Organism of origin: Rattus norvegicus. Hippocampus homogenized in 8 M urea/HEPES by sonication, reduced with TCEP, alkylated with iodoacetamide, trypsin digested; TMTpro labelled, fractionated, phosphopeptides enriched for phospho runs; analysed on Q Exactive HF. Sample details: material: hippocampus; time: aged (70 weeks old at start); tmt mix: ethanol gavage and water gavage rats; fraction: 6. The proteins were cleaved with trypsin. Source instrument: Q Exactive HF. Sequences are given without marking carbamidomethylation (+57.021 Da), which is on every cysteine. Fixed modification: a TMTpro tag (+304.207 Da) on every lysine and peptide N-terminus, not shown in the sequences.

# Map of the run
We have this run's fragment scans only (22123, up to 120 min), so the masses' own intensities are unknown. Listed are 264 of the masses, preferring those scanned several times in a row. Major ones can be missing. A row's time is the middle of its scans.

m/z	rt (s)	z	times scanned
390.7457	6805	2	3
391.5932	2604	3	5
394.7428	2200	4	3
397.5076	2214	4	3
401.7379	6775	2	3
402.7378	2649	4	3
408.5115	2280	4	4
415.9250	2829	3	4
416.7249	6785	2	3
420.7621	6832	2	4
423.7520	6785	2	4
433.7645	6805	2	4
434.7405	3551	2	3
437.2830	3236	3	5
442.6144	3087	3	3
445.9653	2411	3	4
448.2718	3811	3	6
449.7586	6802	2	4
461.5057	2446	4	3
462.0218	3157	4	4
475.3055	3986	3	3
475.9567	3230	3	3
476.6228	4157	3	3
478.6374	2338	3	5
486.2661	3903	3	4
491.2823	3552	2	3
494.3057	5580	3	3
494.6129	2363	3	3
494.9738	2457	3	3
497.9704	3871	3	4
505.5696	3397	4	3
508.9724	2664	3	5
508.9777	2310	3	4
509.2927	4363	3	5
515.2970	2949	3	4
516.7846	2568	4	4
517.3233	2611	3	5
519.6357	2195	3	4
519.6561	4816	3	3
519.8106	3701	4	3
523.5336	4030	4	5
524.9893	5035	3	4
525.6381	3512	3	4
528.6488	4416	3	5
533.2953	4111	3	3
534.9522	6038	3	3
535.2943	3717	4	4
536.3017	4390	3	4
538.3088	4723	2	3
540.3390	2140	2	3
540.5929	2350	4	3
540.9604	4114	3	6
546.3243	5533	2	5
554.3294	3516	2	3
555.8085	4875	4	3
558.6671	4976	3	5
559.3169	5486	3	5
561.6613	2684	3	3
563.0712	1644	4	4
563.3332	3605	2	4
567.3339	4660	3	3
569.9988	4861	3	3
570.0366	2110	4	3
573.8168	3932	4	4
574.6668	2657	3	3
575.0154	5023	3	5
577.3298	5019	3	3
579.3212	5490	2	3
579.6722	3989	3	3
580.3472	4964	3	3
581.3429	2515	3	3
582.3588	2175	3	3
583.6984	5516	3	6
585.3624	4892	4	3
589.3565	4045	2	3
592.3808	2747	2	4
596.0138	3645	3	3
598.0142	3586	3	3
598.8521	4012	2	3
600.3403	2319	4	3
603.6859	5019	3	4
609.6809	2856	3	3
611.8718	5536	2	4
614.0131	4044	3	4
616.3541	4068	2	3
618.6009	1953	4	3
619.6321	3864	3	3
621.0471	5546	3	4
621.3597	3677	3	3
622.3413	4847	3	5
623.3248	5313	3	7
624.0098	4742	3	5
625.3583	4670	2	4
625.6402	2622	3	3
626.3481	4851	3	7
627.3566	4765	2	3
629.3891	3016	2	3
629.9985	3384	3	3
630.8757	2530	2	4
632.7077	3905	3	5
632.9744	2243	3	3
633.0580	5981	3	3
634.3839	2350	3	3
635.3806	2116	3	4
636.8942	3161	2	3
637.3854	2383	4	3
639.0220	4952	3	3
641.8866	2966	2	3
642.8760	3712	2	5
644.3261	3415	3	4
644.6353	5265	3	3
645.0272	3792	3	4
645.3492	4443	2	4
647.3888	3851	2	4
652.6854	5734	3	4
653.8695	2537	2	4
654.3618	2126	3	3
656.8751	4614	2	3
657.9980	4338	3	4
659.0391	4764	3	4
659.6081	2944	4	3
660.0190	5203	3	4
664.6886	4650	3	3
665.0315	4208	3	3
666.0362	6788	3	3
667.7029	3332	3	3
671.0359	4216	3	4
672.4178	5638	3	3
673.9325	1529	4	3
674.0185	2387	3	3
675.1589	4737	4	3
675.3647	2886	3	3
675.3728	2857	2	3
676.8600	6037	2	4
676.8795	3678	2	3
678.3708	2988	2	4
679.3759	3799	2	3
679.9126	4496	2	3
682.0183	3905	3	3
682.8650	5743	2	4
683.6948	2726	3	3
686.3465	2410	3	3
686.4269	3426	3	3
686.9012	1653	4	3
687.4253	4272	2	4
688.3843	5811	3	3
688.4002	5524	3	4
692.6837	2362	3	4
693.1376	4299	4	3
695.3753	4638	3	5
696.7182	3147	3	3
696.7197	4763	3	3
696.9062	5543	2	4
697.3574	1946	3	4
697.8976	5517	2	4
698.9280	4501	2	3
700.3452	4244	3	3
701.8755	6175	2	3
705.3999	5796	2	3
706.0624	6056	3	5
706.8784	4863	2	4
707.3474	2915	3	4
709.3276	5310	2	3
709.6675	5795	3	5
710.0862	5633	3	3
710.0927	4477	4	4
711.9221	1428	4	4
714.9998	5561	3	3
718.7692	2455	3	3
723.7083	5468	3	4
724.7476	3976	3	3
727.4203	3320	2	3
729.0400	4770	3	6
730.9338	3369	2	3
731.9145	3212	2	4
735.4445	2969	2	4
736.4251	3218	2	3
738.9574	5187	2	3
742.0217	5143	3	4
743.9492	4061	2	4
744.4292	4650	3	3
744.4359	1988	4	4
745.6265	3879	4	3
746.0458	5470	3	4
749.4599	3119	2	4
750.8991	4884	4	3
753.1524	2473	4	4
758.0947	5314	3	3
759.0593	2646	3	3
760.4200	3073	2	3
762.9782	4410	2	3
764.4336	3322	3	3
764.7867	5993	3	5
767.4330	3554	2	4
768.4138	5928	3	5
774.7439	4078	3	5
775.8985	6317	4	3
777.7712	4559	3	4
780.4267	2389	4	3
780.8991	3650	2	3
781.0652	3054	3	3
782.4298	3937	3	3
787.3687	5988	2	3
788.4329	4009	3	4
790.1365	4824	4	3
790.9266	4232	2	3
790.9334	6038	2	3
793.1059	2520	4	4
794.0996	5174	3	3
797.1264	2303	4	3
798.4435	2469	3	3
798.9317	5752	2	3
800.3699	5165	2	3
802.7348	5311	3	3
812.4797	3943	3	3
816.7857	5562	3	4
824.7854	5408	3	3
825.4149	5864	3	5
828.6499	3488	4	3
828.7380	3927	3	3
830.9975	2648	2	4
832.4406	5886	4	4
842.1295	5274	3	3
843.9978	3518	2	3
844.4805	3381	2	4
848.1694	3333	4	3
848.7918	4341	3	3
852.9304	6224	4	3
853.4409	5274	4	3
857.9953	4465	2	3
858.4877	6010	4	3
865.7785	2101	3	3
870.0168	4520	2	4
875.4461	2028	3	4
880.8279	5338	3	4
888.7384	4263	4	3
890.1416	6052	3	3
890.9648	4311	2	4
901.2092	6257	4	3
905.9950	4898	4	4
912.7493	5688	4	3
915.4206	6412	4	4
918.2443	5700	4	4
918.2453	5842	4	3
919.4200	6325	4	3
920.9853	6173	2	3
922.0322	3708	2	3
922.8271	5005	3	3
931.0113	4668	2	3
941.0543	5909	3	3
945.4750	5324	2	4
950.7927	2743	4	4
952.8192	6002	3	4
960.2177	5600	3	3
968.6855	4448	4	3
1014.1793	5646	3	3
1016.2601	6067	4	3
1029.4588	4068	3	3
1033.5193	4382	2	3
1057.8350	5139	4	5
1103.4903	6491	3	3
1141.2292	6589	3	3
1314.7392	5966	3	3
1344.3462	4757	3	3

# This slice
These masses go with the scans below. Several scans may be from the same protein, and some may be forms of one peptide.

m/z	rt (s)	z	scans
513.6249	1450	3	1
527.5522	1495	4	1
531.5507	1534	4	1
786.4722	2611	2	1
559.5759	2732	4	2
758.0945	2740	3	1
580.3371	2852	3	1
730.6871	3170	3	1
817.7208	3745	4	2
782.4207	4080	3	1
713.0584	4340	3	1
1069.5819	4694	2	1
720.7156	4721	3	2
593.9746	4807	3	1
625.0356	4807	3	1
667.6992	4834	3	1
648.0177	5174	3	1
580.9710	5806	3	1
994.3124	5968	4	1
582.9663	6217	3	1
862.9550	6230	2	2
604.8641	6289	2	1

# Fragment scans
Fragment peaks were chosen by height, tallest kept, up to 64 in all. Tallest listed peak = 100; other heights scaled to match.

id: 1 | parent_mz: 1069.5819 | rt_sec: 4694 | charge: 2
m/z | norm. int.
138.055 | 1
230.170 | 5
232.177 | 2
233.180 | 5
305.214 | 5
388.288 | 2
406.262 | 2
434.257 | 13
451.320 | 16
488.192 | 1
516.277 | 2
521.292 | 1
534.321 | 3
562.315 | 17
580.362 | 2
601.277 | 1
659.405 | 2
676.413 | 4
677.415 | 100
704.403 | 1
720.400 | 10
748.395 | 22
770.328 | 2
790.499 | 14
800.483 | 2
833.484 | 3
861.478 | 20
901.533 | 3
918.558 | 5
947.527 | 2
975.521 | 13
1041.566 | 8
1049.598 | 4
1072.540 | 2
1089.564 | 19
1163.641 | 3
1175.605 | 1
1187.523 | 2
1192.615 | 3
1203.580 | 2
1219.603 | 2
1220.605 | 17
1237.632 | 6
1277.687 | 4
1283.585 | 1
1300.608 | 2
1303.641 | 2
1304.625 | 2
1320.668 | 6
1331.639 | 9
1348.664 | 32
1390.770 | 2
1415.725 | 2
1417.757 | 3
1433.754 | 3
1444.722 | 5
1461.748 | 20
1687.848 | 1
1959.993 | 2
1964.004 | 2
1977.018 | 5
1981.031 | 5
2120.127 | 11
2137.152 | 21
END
Peak labels: 451.320 [y1 +K]; 580.362 [y2 +E]; 677.415 [y3 +P]; 790.499 [y4 +I]; 918.558 [y5 +Q]; 1049.598 [y6 +M]; 1163.641 [y7 +N]; 1277.687 [y8 +N]; 1390.770 [y9 +L]; 434.257 [b1 +E]; 562.315 [b2 +Q]; 748.395 [b3 +W]; 861.478 [b4 +L]; 975.521 [b5 +N]; 1089.564 [b6 +N]; 1220.605 [b7 +M]; 1348.664 [b8 +Q]; 1461.748 [b9 +I]; 1687.848 [b11 +PE]; 659.405 [y3-H2O]; 901.533 [y5-NH3]; 1072.540 [b6-NH3]; 1203.580 [b7-NH3]; 1331.639 [b8-NH3]; 1444.722 [b9-NH3]; 406.262 [a1]; 534.321 [a2]; 720.400 [a3]; 833.484 [a4]; 947.527 [a5]; 1192.615 [a7]; 1320.668 [a8]; 1433.754 [a9]; 488.192 [int. NNMQ]; 305.214 [intact tag]
Potential peptides:
1. EQWLNNMQIPEK (prob. 0.99)

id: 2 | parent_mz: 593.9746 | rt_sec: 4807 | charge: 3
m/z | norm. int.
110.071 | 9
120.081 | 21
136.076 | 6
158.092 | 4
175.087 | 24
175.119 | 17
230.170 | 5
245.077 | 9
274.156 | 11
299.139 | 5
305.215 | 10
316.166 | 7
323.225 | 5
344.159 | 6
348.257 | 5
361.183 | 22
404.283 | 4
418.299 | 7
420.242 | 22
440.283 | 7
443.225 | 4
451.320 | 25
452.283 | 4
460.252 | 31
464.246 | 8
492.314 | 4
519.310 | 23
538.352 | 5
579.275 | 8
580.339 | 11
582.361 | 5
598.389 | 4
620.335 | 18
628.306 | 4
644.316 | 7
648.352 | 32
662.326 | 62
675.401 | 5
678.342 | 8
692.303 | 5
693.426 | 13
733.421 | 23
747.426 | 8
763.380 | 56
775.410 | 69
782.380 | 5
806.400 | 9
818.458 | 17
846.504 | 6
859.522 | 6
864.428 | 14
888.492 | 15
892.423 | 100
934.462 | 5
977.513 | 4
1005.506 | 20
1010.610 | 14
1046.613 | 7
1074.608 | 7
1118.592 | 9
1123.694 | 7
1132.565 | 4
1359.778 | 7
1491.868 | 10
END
Peak labels: 175.119 [y1 +R]; 361.183 [y3 +GE]; 460.252 [y4 +V]; 662.326 [y5 +W(ox)]; 775.410 [y6 +L]; 888.492 [y7 +I]; 1132.565 [y9 +DE]; 420.242 [b1 +D]; 519.310 [b2 +V]; 648.352 [b3 +E]; 763.380 [b4 +D]; 892.423 [b5 +E]; 1005.506 [b6 +I]; 1118.592 [b7 +L]; 158.092 [y1-NH3]; 344.159 [y3-NH3]; 443.225 [y4-NH3]; 644.316 [y5-H2O]; 864.428 [a5]; 977.513 [a6]; 245.077 [int. ED]; 316.166 [int. LW(ox)]; 305.215 [intact tag]
Potential peptides:
1. DVEDEILW(ox)VGER (prob. 0.90)

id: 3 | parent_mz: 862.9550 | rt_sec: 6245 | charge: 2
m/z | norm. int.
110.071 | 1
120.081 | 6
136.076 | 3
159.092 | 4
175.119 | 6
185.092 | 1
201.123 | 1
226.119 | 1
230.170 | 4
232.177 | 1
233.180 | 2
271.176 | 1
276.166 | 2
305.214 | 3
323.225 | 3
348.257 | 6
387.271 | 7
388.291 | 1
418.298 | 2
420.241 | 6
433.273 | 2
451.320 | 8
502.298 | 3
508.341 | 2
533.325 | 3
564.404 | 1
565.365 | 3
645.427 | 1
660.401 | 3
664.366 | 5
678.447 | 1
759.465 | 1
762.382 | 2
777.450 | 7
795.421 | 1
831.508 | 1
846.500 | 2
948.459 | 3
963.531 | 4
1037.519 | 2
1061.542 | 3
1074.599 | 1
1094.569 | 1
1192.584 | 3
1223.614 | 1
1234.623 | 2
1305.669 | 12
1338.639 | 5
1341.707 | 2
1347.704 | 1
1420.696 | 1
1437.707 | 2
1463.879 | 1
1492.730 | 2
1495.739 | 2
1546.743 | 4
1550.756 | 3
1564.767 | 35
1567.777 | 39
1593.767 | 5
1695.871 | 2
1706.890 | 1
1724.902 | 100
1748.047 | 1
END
Peak labels: 175.119 [y1 +R]; 387.271 [y3 +VI]; 502.298 [y4 +D]; 762.382 [y6 +ME]; 948.459 [y7 +W]; 1061.542 [y8 +L]; 1192.584 [y9 +M]; 1305.669 [y10 +L]; 420.241 [b1 +D]; 533.325 [b2 +L]; 664.366 [b3 +M]; 777.450 [b4 +L]; 963.531 [b5 +W]; 1094.569 [b6 +M]; 1223.614 [b7 +E]; 1338.639 [b8 +D]; 1437.707 [b9 +V]; 271.176 [y2-NH3]; 1724.902 [precursor]; 159.092 [imm W]; 305.214 [intact tag]
Potential peptides:
1. DLMLWMEDVIR (prob. 0.99)

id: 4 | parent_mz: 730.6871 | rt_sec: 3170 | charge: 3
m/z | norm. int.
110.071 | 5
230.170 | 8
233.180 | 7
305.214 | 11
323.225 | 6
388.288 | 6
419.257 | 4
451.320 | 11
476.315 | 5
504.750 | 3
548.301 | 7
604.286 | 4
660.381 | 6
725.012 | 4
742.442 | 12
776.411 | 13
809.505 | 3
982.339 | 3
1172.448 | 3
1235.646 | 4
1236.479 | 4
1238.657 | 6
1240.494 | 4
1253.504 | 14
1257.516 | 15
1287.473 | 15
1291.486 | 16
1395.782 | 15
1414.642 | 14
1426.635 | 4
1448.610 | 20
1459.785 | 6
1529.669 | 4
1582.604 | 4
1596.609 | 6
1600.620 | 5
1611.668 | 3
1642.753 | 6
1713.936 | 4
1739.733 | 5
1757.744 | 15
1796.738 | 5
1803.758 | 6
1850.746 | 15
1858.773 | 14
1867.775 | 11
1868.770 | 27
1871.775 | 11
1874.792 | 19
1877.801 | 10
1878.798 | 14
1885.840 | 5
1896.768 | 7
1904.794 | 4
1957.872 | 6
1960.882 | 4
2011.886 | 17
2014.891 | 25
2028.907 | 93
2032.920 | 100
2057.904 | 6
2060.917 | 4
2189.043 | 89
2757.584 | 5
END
Peak labels: 451.320 [y1 +K]; 742.442 [y3 +YQ]; 504.750 [y5(2+) +ED(na)]; 1414.642 [y8 +NYE]; 1529.669 [y9 +D]; 1642.753 [y10 +I]; 419.257 [b1 +N]; 548.301 [b2 +E]; 776.411 [b4 +ID]; 1448.610 [b9]; 1611.668 [b10 +Y]; 1739.733 [b11 +Q]; 725.012 [precursor-NH3(3+)]; 305.214 [intact tag]
Potential peptides:
1. NEIDNYEEDYQK with a sodium ion in place of a proton (+21.982 Da); the site is not settled (prob. 0.40)
2. something else (prob. 0.60)

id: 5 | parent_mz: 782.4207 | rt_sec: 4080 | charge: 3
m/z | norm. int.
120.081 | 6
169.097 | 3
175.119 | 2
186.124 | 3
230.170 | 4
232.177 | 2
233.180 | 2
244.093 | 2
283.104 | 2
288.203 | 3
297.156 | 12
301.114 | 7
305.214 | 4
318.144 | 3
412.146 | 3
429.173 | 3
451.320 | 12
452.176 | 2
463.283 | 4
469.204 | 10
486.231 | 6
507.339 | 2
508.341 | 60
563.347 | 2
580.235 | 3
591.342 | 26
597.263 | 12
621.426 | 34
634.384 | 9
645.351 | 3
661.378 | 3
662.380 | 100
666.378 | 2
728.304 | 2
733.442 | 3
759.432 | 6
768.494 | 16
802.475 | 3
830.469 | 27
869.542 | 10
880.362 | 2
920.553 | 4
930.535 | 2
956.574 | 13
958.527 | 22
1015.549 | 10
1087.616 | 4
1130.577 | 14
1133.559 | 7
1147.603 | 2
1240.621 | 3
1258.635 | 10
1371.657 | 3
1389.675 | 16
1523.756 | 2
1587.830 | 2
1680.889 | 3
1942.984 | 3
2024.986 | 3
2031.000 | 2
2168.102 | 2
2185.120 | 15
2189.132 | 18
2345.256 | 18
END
Peak labels: 451.320 [y1 +K]; 508.341 [y2 +G]; 621.426 [y3 +L]; 768.494 [y4 +F]; 869.542 [y5 +T]; 956.574 [y6 +S]; 1087.616 [y7 +M]; 463.283 [b2 +GT]; 591.342 [b3 +Q]; 662.380 [b4 +A]; 759.432 [b5 +P]; 830.469 [b6 +A]; 958.527 [b7 +Q]; 1015.549 [b8 +G]; 1130.577 [b9 +D]; 1258.635 [b10 +Q]; 1389.675 [b11 +M]; 645.351 [b4-NH3]; 1240.621 [b10-H2O]; 1371.657 [b11-H2O]; 563.347 [a3]; 634.384 [a4]; 802.475 [a6]; 930.535 [a7]; 2345.256 [precursor]; 169.097 [int. AP]; 244.093 [int. DQ]; 297.156 [int. QAP]; 301.114 [int. QGD]; 429.173 [int. QGDQ]; 469.204 [int. PAQGD]; 597.263 [int. PAQGDQ]; 120.081 [imm F]; 305.214 [intact tag]
Potential peptides:
1. GTQAPAQGDQMSTFLGK (prob. 0.99)

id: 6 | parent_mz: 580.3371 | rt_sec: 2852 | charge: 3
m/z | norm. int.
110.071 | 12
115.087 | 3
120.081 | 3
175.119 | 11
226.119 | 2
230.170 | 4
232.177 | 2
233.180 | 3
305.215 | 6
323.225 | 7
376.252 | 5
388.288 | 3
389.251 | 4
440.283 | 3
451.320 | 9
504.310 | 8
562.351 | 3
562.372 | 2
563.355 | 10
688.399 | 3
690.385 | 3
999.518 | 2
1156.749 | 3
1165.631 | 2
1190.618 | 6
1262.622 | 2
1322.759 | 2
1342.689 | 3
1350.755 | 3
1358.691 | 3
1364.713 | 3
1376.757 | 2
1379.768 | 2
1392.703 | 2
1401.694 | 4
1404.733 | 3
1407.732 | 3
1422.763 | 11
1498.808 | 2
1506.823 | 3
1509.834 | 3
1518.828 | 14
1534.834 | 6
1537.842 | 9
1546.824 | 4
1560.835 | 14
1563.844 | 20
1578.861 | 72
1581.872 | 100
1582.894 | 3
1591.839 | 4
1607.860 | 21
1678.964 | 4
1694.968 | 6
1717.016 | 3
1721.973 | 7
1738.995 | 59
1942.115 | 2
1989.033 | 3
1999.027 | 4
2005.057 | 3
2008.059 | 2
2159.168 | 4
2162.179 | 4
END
Peak labels: no assignments
Potential peptides: no confident match

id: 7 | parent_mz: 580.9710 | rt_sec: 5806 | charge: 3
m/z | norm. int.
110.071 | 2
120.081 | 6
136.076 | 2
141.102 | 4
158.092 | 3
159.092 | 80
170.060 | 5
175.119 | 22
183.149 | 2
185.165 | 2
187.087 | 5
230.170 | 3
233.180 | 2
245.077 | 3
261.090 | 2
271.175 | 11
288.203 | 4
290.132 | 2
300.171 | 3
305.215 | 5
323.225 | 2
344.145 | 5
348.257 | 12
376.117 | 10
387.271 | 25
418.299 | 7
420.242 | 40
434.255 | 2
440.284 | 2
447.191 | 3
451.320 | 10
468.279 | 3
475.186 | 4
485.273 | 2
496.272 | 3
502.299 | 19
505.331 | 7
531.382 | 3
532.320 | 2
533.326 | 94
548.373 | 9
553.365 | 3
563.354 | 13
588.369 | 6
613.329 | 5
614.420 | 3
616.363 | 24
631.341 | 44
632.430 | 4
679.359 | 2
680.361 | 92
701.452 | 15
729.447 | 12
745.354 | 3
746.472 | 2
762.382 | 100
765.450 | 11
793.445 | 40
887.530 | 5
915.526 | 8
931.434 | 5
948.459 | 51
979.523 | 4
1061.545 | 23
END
Compared with scan 3, the neutral mass is about 16.00 Da heavier. The peaks in common include scan 3's b1, b2, y1, y3, y4, y6, y7 and y8. Moved by the same mass: scan 3's b3 to 680.361, b4 to 793.445, b5 to 979.523.
Peak labels: 175.119 [y1 +R]; 288.203 [y2 +I]; 387.271 [y3 +V]; 502.299 [y4 +D]; 631.341 [y5 +E]; 762.382 [y6 +M]; 948.459 [y7 +W]; 1061.545 [y8 +L]; 420.242 [b1 +D]; 533.326 [b2 +L]; 680.361 [b3 +M(ox)]; 793.445 [b4 +L]; 979.523 [b5 +W]; 158.092 [y1-NH3]; 271.175 [y2-NH3]; 485.273 [y4-NH3]; 613.329 [y5-H2O]; 745.354 [y6-NH3]; 931.434 [y7-NH3]; 616.363 [b3-CH4SO]; 729.447 [b4-CH4SO]; 915.526 [b5-CH4SO]; 505.331 [a2]; 765.450 [a4]; 245.077 [int. ED]; 261.090 [int. ME]; 300.171 [int. LW]; 344.145 [int. EDV]; 376.117 [int. MED]; 475.186 [int. MEDV]; 159.092 [imm W]; 305.215 [intact tag]
Potential peptides:
1. DLM(ox)LWMEDVIR (prob. 0.99)

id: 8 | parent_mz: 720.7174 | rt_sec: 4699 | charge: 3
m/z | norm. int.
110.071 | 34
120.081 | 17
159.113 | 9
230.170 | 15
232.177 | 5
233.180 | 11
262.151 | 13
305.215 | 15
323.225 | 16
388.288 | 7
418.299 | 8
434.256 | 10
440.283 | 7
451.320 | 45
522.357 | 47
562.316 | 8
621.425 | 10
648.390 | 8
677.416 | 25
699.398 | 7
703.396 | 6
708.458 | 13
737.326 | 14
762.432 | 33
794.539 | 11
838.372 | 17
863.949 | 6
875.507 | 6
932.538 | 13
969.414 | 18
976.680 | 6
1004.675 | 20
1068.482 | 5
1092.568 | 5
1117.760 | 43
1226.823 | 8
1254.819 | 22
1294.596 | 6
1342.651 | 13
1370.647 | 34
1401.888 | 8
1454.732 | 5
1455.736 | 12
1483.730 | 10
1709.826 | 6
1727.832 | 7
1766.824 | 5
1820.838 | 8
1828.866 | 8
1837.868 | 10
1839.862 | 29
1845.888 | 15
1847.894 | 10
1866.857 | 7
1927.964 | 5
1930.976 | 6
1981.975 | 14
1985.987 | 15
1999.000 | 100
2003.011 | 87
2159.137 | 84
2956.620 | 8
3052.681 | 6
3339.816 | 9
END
Peak labels: no assignments
Potential peptides: none found

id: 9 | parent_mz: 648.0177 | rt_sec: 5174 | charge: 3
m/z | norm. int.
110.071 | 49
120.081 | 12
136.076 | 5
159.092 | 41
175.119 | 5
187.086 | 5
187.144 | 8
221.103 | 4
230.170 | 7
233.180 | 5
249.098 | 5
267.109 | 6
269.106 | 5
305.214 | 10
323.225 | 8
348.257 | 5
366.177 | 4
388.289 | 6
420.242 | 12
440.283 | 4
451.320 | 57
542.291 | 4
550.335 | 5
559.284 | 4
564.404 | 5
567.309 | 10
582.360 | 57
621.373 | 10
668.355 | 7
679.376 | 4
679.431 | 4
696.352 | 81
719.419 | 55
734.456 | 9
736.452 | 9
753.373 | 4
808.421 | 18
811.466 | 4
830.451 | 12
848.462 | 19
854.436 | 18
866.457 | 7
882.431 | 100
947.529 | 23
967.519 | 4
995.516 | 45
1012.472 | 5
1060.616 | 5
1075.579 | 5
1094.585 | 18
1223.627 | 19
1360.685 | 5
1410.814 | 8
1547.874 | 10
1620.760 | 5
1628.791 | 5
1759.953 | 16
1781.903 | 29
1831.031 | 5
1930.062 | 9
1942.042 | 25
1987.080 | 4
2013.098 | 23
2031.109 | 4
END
Peak labels: 451.320 [y1 +K]; 582.360 [y2 +M]; 719.419 [y3 +H]; 848.462 [y4 +E]; 947.529 [y5 +V]; 1060.616 [y6 +I]; 420.242 [b1 +D]; 567.309 [b2 +F]; 696.352 [b3 +E]; 882.431 [b4 +W]; 995.516 [b5 +I]; 1094.585 [b6 +V]; 1223.627 [b7 +E]; 1360.685 [b8 +H]; 830.451 [y4-H2O]; 668.355 [a3]; 854.436 [a4]; 967.519 [a5]; 1942.042 [precursor]; 249.098 [int. EH-H2O]; 267.109 [int. EH]; 269.106 [int. HM]; 366.177 [int. VEH]; 110.071 [imm H]; 120.081 [imm F]; 159.092 [imm W]; 305.214 [intact tag]
Potential peptides:
1. DFEWIVEHMK (prob. 0.99)

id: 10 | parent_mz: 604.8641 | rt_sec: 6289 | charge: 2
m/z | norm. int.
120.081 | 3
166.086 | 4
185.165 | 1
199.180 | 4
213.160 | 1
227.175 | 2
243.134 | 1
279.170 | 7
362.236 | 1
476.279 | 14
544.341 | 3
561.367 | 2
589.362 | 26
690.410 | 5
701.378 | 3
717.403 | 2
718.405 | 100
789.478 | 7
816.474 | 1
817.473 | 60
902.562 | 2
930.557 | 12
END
Peak labels: 166.086 [y1 +F]; 279.170 [y2 +L]; 362.236 [b1 +G]; 476.279 [b2 +N]; 589.362 [b3 +L]; 718.405 [b4 +E]; 817.473 [b5 +V]; 930.557 [b6 +L]; 701.378 [b4-NH3]; 561.367 [a3]; 690.410 [a4]; 789.478 [a5]; 902.562 [a6]; 185.165 [int. VL-CO]; 199.180 [int. LL-CO]; 213.160 [int. VL]; 227.175 [int. LL]; 243.134 [int. LE]; 120.081 [imm F]
Potential peptides:
1. GNLEVLLF (prob. 0.99)

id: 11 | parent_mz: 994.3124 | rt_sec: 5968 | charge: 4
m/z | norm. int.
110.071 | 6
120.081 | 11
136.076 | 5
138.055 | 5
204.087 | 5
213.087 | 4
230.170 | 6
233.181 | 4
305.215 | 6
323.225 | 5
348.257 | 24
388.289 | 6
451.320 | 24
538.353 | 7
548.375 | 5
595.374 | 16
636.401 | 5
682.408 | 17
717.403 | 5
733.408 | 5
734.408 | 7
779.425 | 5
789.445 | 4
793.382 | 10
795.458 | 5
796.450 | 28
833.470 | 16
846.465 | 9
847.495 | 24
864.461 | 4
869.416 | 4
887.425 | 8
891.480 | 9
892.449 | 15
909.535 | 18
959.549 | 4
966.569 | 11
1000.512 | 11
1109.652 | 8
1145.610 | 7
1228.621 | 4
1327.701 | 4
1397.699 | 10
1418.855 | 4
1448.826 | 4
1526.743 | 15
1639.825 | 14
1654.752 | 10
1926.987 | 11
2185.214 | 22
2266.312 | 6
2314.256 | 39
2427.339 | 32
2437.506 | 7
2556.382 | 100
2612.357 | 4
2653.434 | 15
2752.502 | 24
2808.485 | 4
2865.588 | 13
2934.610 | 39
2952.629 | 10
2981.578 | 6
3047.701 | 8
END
Peak labels: 451.320 [y1 +K]; 538.353 [y2 +S]; 595.374 [y3 +G]; 682.408 [y4 +S]; 796.450 [y5 +N]; 909.535 [y6 +L]; 1109.652 [y8 +SI]; 1418.855 [y11 +PVL]; 846.465 [b5]; 959.549 [b6 +I]; 1145.610 [b8 +GE]; 1397.699 [b10 +HD]; 1526.743 [b11 +E]; 1639.825 [b12 +L]; 2185.214 [b14 +LK]; 2314.256 [b15 +E]; 2427.339 [b16 +I]; 2556.382 [b17 +E]; 2653.434 [b18 +P]; 2752.502 [b19 +V]; 2865.588 [b20 +L]; 2952.629 [b21 +S]; 779.425 [y5-NH3]; 2934.610 [b21-H2O]; 3047.701 [b22-H2O]; 348.257 [a1]; 110.071 [imm H]; 305.215 [intact tag]
Potential peptides:
1. ANLQDIGEHDELLKEIEPVLSILNSGSK (prob. 0.99)

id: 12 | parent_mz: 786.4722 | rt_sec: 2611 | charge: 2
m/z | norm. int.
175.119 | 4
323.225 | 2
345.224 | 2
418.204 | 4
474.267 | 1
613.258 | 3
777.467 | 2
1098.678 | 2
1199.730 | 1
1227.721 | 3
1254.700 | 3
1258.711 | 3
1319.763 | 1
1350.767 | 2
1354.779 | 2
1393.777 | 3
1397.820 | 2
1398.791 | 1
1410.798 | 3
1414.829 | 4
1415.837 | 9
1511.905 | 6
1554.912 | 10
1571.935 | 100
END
Peak labels: 175.119 [y1 +R]; 345.224 [y3 +LG]; 474.267 [y4 +E]; 1098.678 [b4]; 1227.721 [b5 +E]; 1397.820 [b7 +LG]; 1199.730 [a5]; 777.467 [precursor-H2O(2+)]; 1571.935 [precursor]
Potential peptides:
1. KLPEELGR, carrying a sodium ion in place of a proton (+21.982 Da) at an undetermined site (prob. 0.40)
2. something else (prob. 0.60)

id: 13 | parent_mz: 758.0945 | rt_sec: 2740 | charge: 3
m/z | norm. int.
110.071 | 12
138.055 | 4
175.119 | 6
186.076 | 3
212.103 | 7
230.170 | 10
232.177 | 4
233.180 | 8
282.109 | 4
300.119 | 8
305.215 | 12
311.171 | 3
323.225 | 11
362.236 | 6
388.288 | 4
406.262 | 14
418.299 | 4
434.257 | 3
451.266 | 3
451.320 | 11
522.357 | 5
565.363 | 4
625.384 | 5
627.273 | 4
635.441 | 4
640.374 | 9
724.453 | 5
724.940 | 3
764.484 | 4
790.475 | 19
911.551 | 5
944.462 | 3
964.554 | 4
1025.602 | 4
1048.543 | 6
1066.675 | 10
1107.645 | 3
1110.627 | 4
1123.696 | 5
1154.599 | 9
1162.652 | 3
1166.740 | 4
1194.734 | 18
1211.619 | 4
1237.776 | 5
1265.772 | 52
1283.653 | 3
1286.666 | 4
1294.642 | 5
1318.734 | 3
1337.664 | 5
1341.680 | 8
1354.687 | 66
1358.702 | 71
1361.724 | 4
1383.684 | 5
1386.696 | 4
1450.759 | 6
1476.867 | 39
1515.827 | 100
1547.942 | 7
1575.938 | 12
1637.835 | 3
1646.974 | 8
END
Peak labels: 451.320 [y1 +K]; 522.357 [y2 +A]; 635.441 [y3 +L]; 764.484 [y4 +E]; 911.551 [y5 +F]; 1025.602 [y6 +N]; 1162.652 [y7 +H]; 406.262 [b1 +T]; 640.374 [b3 +PH]; 1110.627 [b8]; 1361.724 [b10 +HN]; 1637.835 [b12 +FE]; 964.554 [b7-H2O]; 110.071 [imm H]; 305.215 [intact tag]
Potential peptides:
1. TPHLAGTQHNFELAK (prob. 0.90)

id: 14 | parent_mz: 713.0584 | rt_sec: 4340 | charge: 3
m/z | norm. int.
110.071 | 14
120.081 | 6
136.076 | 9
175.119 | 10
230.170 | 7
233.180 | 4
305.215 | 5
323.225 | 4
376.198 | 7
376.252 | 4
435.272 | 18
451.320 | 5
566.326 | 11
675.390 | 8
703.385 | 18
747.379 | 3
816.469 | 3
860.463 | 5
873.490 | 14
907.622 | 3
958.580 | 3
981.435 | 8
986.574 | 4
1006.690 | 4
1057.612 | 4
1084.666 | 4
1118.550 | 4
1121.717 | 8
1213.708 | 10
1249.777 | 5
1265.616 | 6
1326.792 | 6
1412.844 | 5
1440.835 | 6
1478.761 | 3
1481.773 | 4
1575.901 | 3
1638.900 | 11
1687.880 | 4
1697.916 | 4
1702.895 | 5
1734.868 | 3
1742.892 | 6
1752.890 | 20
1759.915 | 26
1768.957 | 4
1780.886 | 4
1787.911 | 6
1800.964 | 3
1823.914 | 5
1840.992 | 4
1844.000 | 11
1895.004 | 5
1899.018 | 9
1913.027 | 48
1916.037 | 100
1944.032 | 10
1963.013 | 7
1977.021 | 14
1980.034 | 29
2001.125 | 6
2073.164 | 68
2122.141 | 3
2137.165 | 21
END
Peak labels: 175.119 [y1 +R]; 435.272 [y3 +LF]; 376.252 [b1 +A]; 1084.666 [b4 +KFE]; 1213.708 [b5 +E]; 1326.792 [b6 +L]; 1440.835 [b7 +N]; 1702.895 [b9 +M(ox)D]; 747.379 [y6-CH4SO]; 860.463 [y7-CH4SO]; 1118.550 [y9-CH4SO]; 1265.616 [y10-CH4SO]; 1697.916 [y11-CH4SO]; 1638.900 [b9-CH4SO]; 1412.844 [a7]; 2137.165 [precursor]; 120.081 [imm F]; 305.215 [intact tag]
Potential peptides:
1. AKFEELNM(ox)DLFR (prob. 0.90)

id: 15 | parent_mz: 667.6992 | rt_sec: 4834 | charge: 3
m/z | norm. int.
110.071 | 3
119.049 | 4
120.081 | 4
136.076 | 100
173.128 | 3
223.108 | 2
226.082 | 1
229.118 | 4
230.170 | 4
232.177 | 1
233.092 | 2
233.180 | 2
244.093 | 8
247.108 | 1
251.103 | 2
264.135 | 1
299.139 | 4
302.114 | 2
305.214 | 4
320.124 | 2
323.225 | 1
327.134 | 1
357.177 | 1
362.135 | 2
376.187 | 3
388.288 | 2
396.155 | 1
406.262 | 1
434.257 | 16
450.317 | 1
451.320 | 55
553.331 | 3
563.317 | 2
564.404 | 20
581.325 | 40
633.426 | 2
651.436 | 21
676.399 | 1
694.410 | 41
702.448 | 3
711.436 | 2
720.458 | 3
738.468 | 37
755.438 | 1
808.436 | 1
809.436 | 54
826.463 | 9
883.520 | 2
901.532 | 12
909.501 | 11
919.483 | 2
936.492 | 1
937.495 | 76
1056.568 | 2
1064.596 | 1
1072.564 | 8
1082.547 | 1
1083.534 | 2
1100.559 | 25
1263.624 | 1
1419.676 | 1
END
Peak labels: 451.320 [y1 +K]; 564.404 [y2 +I]; 651.436 [y3 +S]; 738.468 [y4 +S]; 901.532 [y5 +Y]; 1064.596 [y6 +Y]; 434.257 [b1 +E]; 581.325 [b2 +F]; 694.410 [b3 +L]; 809.436 [b4 +D]; 937.495 [b5 +Q]; 1100.559 [b6 +Y]; 1263.624 [b7 +Y]; 633.426 [y3-H2O]; 720.458 [y4-H2O]; 883.520 [y5-H2O]; 563.317 [b2-H2O]; 676.399 [b3-H2O]; 919.483 [b5-H2O]; 1082.547 [b6-H2O]; 1083.534 [b6-NH3]; 1419.676 [b9-H2O]; 406.262 [a1]; 553.331 [a2]; 909.501 [a5]; 1072.564 [a6]; 223.108 [int. YS-CO]; 229.118 [int. LD]; 233.092 [int. YS-H2O]; 244.093 [int. DQ]; 251.103 [int. YS]; 299.139 [int. YY-CO]; 327.134 [int. YY]; 357.177 [int. LDQ]; 376.187 [int. FLD]; 120.081 [imm F]; 136.076 [imm Y]; 305.214 [intact tag]
Potential peptides:
1. EFLDQYYSSIK (prob. 0.99)

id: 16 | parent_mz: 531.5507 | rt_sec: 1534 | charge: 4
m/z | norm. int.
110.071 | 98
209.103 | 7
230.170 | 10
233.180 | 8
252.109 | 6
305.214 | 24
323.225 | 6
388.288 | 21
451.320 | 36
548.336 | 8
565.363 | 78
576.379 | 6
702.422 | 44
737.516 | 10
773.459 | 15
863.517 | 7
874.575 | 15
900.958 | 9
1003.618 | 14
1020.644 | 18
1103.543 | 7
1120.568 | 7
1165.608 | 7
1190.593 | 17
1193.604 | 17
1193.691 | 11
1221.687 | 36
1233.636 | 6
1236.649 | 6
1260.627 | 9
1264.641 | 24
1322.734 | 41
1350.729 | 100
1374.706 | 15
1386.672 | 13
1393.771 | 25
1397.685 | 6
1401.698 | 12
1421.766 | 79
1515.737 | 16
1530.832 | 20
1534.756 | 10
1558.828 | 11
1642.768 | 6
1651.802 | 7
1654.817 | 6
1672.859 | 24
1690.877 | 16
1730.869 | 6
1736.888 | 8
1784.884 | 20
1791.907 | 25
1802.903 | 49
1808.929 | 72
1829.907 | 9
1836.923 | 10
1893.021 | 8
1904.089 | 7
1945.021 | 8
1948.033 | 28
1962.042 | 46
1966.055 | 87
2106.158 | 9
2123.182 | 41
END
Peak labels: 451.320 [y1 +K]; 565.363 [y2 +N]; 702.422 [y3 +H]; 773.459 [y4 +A]; 1120.568 [y6 +W(diox)E]; 1386.672 [y8 +HE]; 737.516 [b1 +K]; 874.575 [b2 +H]; 1003.618 [b3 +E]; 1221.687 [b4 +W(diox)]; 1350.729 [b5 +E]; 1421.766 [b6 +A]; 1558.828 [b7 +H]; 1672.859 [b8 +N]; 548.336 [y2-NH3]; 1103.543 [y6-NH3]; 1193.691 [a4]; 1322.734 [a5]; 1393.771 [a6]; 1530.832 [a7]; 2123.182 [precursor]; 209.103 [int. AH]; 252.109 [int. HN]; 110.071 [imm H]; 305.214 [intact tag]
Potential peptides:
1. KHEW(diox)EAHNK (prob. 0.90)

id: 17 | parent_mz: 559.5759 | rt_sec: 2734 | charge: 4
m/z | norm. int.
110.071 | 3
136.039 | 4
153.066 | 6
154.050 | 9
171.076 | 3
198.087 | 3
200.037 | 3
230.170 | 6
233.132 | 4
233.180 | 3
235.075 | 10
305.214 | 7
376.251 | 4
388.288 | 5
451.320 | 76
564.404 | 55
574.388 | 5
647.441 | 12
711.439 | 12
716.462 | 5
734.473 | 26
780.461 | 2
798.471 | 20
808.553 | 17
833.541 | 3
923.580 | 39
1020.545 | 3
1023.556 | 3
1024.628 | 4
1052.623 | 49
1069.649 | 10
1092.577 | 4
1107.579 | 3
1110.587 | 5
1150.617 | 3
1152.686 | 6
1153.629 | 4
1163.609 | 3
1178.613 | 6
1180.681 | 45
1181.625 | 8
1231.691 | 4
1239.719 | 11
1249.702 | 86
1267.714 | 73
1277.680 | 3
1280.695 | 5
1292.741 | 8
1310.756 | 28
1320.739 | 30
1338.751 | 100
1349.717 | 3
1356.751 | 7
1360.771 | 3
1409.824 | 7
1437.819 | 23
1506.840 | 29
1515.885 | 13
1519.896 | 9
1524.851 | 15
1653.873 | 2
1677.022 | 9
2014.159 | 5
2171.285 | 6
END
Peak labels: 451.320 [y1 +K]; 564.404 [y2 +L]; 711.439 [y3 +M(ox)]; 798.471 [y4 +S]; 376.251 [b1 +A]; 808.553 [b2 +K]; 923.580 [b3 +D]; 1052.623 [b4 +E]; 1180.681 [b5 +Q]; 1267.714 [b6 +S]; 1338.751 [b7 +A]; 1437.819 [b8 +V]; 1524.851 [b9 +S]; 647.441 [y3-CH4SO]; 734.473 [y4-CH4SO]; 780.461 [y4-H2O]; 833.541 [y5-CH4SO]; 1249.702 [b6-H2O]; 1320.739 [b7-H2O]; 1506.840 [b9-H2O]; 1653.873 [b10-H2O]; 1024.628 [a4]; 1152.686 [a5]; 1239.719 [a6]; 1310.756 [a7]; 1409.824 [a8]; 235.075 [int. SM(ox)]; 305.214 [intact tag]
Potential peptides:
1. AKDEQSAVSM(ox)LK (prob. 0.99)

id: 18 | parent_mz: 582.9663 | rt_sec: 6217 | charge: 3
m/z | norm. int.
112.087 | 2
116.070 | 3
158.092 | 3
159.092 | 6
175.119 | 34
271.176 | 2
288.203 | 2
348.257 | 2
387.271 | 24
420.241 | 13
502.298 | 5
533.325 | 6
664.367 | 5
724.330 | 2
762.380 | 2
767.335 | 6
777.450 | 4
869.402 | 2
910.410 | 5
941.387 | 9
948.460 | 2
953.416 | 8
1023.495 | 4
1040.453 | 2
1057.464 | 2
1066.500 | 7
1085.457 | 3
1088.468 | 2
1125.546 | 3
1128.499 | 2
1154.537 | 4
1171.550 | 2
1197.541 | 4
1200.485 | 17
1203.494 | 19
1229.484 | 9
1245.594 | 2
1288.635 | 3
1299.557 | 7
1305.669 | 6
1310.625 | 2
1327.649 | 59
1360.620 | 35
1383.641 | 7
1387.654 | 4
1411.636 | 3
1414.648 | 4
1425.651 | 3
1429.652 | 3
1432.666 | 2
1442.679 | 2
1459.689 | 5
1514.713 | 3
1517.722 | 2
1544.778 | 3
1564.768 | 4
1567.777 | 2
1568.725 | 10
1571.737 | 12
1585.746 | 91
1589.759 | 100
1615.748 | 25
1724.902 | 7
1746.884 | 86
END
Relative to scan 3, this peptide measures about 21.98 Da heavier. Shared peaks include that scan's b1, b2, b3, b4, y1, y3 and y4. Moved by the same mass: that scan's b7 to 1245.594, b8 to 1360.620, b9 to 1459.689, y10 to 1327.649.
Peak labels: 175.119 [y1 +R]; 288.203 [y2 +I]; 387.271 [y3 +V]; 502.298 [y4 +D]; 1327.649 [y10]; 420.241 [b1 +D]; 533.325 [b2 +L]; 664.367 [b3 +M]; 777.450 [b4 +L]; 1245.594 [b7 +WME(na)]; 1360.620 [b8 +D]; 1459.689 [b9 +V]; 158.092 [y1-NH3]; 271.176 [y2-NH3]; 767.335 [y6-NH3]; 953.416 [y7-NH3]; 1066.500 [y8-NH3]; 1197.541 [y9-NH3]; 1310.625 [y10-NH3]; 1746.884 [precursor]; 112.087 [imm R-NH3]; 159.092 [imm W]
Potential peptides:
1. DLMLWMEDVIR and a sodium ion in place of a proton (+21.982 Da), position not fixed by the fragments (prob. 0.90)

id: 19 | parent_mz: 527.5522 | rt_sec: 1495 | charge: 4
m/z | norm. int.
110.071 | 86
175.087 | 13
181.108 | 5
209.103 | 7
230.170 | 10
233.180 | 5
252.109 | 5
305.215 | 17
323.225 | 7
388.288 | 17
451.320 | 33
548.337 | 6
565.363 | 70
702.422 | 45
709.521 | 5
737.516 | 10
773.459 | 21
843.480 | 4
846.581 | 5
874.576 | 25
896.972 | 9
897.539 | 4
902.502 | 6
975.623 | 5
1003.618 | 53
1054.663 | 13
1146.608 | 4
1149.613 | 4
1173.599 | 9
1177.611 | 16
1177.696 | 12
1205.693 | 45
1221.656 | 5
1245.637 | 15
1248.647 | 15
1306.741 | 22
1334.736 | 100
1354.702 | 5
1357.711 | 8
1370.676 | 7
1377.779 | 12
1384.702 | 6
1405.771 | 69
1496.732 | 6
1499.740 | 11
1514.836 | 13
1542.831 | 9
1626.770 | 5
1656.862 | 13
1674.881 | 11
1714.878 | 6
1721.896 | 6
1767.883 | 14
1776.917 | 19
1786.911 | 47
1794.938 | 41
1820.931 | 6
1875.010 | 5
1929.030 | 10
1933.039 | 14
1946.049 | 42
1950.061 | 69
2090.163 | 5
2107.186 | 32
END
Compared with scan 16, the neutral mass is about 15.99 Da lighter. Shared peaks include that scan's b1, b2, b3, y1, y2, y3 and y4. Shifted by that mass: scan 16's b4 to 1205.693, b5 to 1334.736, b6 to 1405.771, b7 to 1542.831, b8 to 1656.862.
Peak labels: 451.320 [y1 +K]; 565.363 [y2 +N]; 702.422 [y3 +H]; 773.459 [y4 +A]; 902.502 [y5 +E]; 1370.676 [y8 +HEW(ox)]; 737.516 [b1 +K]; 874.576 [b2 +H]; 1003.618 [b3 +E]; 1205.693 [b4 +W(ox)]; 1334.736 [b5 +E]; 1405.771 [b6 +A]; 1542.831 [b7 +H]; 1656.862 [b8 +N]; 548.337 [y2-NH3]; 709.521 [a1]; 846.581 [a2]; 975.623 [a3]; 1177.696 [a4]; 1306.741 [a5]; 1377.779 [a6]; 1514.836 [a7]; 2107.186 [precursor]; 181.108 [int. AH-CO]; 209.103 [int. AH]; 252.109 [int. HN]; 110.071 [imm H]; 305.215 [intact tag]
Potential peptides:
1. KHEW(ox)EAHNK (prob. 0.90)

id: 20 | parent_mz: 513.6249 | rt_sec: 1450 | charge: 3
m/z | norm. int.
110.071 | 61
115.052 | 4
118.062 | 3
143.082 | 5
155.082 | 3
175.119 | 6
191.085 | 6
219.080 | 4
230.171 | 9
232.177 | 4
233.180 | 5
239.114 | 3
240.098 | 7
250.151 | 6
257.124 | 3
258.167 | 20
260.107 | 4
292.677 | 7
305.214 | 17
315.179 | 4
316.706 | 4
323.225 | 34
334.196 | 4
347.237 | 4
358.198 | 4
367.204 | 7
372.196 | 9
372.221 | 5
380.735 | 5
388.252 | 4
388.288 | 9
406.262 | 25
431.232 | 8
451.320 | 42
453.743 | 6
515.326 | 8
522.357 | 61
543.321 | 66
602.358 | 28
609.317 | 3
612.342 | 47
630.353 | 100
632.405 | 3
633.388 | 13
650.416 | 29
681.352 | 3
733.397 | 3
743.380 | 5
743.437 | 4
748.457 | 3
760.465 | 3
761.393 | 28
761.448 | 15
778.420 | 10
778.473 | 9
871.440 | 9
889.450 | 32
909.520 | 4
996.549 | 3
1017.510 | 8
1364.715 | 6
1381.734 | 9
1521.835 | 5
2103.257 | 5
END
Peak labels: 451.320 [y1 +K]; 522.357 [y2 +A]; 650.416 [y3 +Q]; 778.473 [y4 +Q]; 909.520 [y5 +M]; 996.549 [y6 +S]; 406.262 [b1 +T]; 543.321 [b2 +H]; 630.353 [b3 +S]; 761.393 [b4 +M]; 889.450 [b5 +Q]; 1017.510 [b6 +Q]; 632.405 [y3-H2O]; 633.388 [y3-NH3]; 760.465 [y4-H2O]; 761.448 [y4-NH3]; 612.342 [b3-H2O]; 743.380 [b4-H2O]; 372.196 [b4-H2O(2+)]; 871.440 [b5-H2O]; 515.326 [a2]; 602.358 [a3]; 733.397 [a4]; 191.085 [int. SM-CO]; 219.080 [int. SM]; 257.124 [int. QQ]; 260.107 [int. MQ]; 110.071 [imm H]; 305.214 [intact tag]
Potential peptides:
1. THSMQQAK (prob. 0.99)

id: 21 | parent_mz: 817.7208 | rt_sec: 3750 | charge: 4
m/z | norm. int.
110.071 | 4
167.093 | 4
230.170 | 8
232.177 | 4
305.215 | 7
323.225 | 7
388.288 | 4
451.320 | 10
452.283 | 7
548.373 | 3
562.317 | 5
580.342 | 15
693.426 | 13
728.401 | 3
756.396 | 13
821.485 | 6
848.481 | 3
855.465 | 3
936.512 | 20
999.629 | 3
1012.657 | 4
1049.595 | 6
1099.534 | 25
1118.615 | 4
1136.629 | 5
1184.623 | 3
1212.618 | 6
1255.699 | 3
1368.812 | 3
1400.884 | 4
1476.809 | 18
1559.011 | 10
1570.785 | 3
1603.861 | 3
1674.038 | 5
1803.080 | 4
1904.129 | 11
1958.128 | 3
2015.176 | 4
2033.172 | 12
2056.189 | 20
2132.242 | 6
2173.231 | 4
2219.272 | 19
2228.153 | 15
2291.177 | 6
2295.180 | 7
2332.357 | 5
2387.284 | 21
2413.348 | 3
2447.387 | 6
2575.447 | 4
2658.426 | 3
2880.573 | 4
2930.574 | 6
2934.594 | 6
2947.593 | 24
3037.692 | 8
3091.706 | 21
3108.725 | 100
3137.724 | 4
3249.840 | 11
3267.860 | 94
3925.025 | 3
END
Peak labels: 451.320 [y1 +K]; 1012.657 [y3 +EK]; 1559.011 [y5 +NK]; 1674.038 [y6 +D]; 1803.080 [y7 +E]; 1904.129 [y8 +T]; 2033.172 [y9 +E]; 2132.242 [y10 +V]; 2219.272 [y11 +S]; 2332.357 [y12 +I]; 2447.387 [y13 +D]; 2575.447 [y14 +Q]; 452.283 [b1 +F]; 580.342 [b2 +Q]; 693.426 [b3 +I]; 821.485 [b4 +Q]; 936.512 [b5 +D]; 1049.595 [b6 +I]; 1136.629 [b7 +S]; 2015.176 [y9-H2O]; 1118.615 [b7-H2O]; 1184.623 [b15-NH3(2+)]; 3267.860 [precursor]; 305.215 [intact tag]
Potential peptides:
1. FQIQDISVETEDNKEKK (prob. 0.99)

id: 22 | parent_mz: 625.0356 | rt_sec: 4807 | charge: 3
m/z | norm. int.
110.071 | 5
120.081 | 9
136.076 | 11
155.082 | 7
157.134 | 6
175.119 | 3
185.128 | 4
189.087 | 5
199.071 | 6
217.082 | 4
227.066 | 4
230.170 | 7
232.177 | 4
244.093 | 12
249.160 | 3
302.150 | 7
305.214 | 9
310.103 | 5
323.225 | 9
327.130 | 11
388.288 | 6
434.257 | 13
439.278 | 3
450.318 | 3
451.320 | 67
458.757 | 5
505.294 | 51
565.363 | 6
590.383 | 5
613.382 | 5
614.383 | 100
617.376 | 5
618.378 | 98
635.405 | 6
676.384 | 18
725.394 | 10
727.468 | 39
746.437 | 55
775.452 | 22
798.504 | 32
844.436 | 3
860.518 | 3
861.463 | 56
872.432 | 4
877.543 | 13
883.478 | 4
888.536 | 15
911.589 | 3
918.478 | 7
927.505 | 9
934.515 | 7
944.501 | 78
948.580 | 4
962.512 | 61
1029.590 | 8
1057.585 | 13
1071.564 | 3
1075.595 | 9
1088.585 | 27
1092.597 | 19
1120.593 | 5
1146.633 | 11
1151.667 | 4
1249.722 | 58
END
Peak labels: 451.320 [y1 +K]; 614.383 [y2 +Y]; 727.468 [y3 +L]; 798.504 [y4 +A]; 911.589 [y5 +L]; 434.257 [b1 +Q(deam)]; 505.294 [b2 +A]; 618.378 [b3 +L]; 746.437 [b4 +Q]; 861.463 [b5 +D]; 962.512 [b6 +T]; 1075.595 [b7 +L]; 1146.633 [b8 +A]; 844.436 [b5-NH3]; 944.501 [b6-H2O]; 1057.585 [b7-H2O]; 590.383 [a3]; 934.515 [a6]; 157.134 [int. AL-CO]; 185.128 [int. AL]; 189.087 [int. DT-CO]; 199.071 [int. DT-H2O]; 217.082 [int. DT]; 244.093 [int. QD]; 136.076 [imm Y]; 305.214 [intact tag]
Potential peptides:
1. Q(deam)ALQDTLALYK (prob. 0.99)

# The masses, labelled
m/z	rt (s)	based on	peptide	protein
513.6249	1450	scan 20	THSMQQAK	Oxr1
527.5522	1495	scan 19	KHEW(ox)EAHNK	Sptbn1
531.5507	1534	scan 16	KHEW(diox)EAHNK	Sptbn1
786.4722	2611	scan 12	KLPEELGR and a sodium ion in place of a proton (+21.982 Da), position not fixed by the fragments (only a guess)	Sptbn1, if the peptide is right
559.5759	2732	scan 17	AKDEQSAVSM(ox)LK	Sptbn1
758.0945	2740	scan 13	TPHLAGTQHNFELAK	Folh1
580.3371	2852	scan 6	unknown	-
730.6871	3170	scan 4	NEIDNYEEDYQK plus a sodium ion in place of a proton (+21.982 Da), site not determined (only a guess)	Sptbn1, if the peptide is right
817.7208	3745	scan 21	FQIQDISVETEDNKEKK	Sptbn1
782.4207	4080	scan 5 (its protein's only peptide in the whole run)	GTQAPAQGDQMSTFLGK	Slc25a25 (rests on one peptide)
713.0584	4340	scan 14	AKFEELNM(ox)DLFR	Hspa5
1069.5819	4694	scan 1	EQWLNNMQIPEK	Sptbn1
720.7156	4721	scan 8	unknown	-
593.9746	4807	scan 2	DVEDEILW(ox)VGER	Sptbn1
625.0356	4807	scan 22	Q(deam)ALQDTLALYK	Sptbn1
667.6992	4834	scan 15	EFLDQYYSSIK	Nos1
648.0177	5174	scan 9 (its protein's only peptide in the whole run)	DFEWIVEHMK	Armt1 (rests on one peptide)
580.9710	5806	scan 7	DLM(ox)LWMEDVIR	Sptbn1
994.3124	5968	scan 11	ANLQDIGEHDELLKEIEPVLSILNSGSK	Nos1
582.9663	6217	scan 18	DLMLWMEDVIR plus a sodium ion in place of a proton (+21.982 Da), site not determined	Sptbn1
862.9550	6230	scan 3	DLMLWMEDVIR	Sptbn1
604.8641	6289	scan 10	GNLEVLLF	Sptbn1

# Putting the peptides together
- Scans 1, 2, 3, 7, 10, 16, 17, 18, 19, 21 and 22: 8 peptides of Spectrin beta chain (Sptbn1, A6JQC5). These scans cover residues 157-173, 360-367, 843-853, 869-880, 1493-1504, 1621-1632, 1922-1932 and 2206-2214 of its 2363 residues. Scans 4 and 12 may belong here too.
- Scans 11 and 15: 2 peptides of Nitric oxide synthase 1 (Nos1, P29476). These scans cover residues 189-216 and 360-370 of its 1429 residues.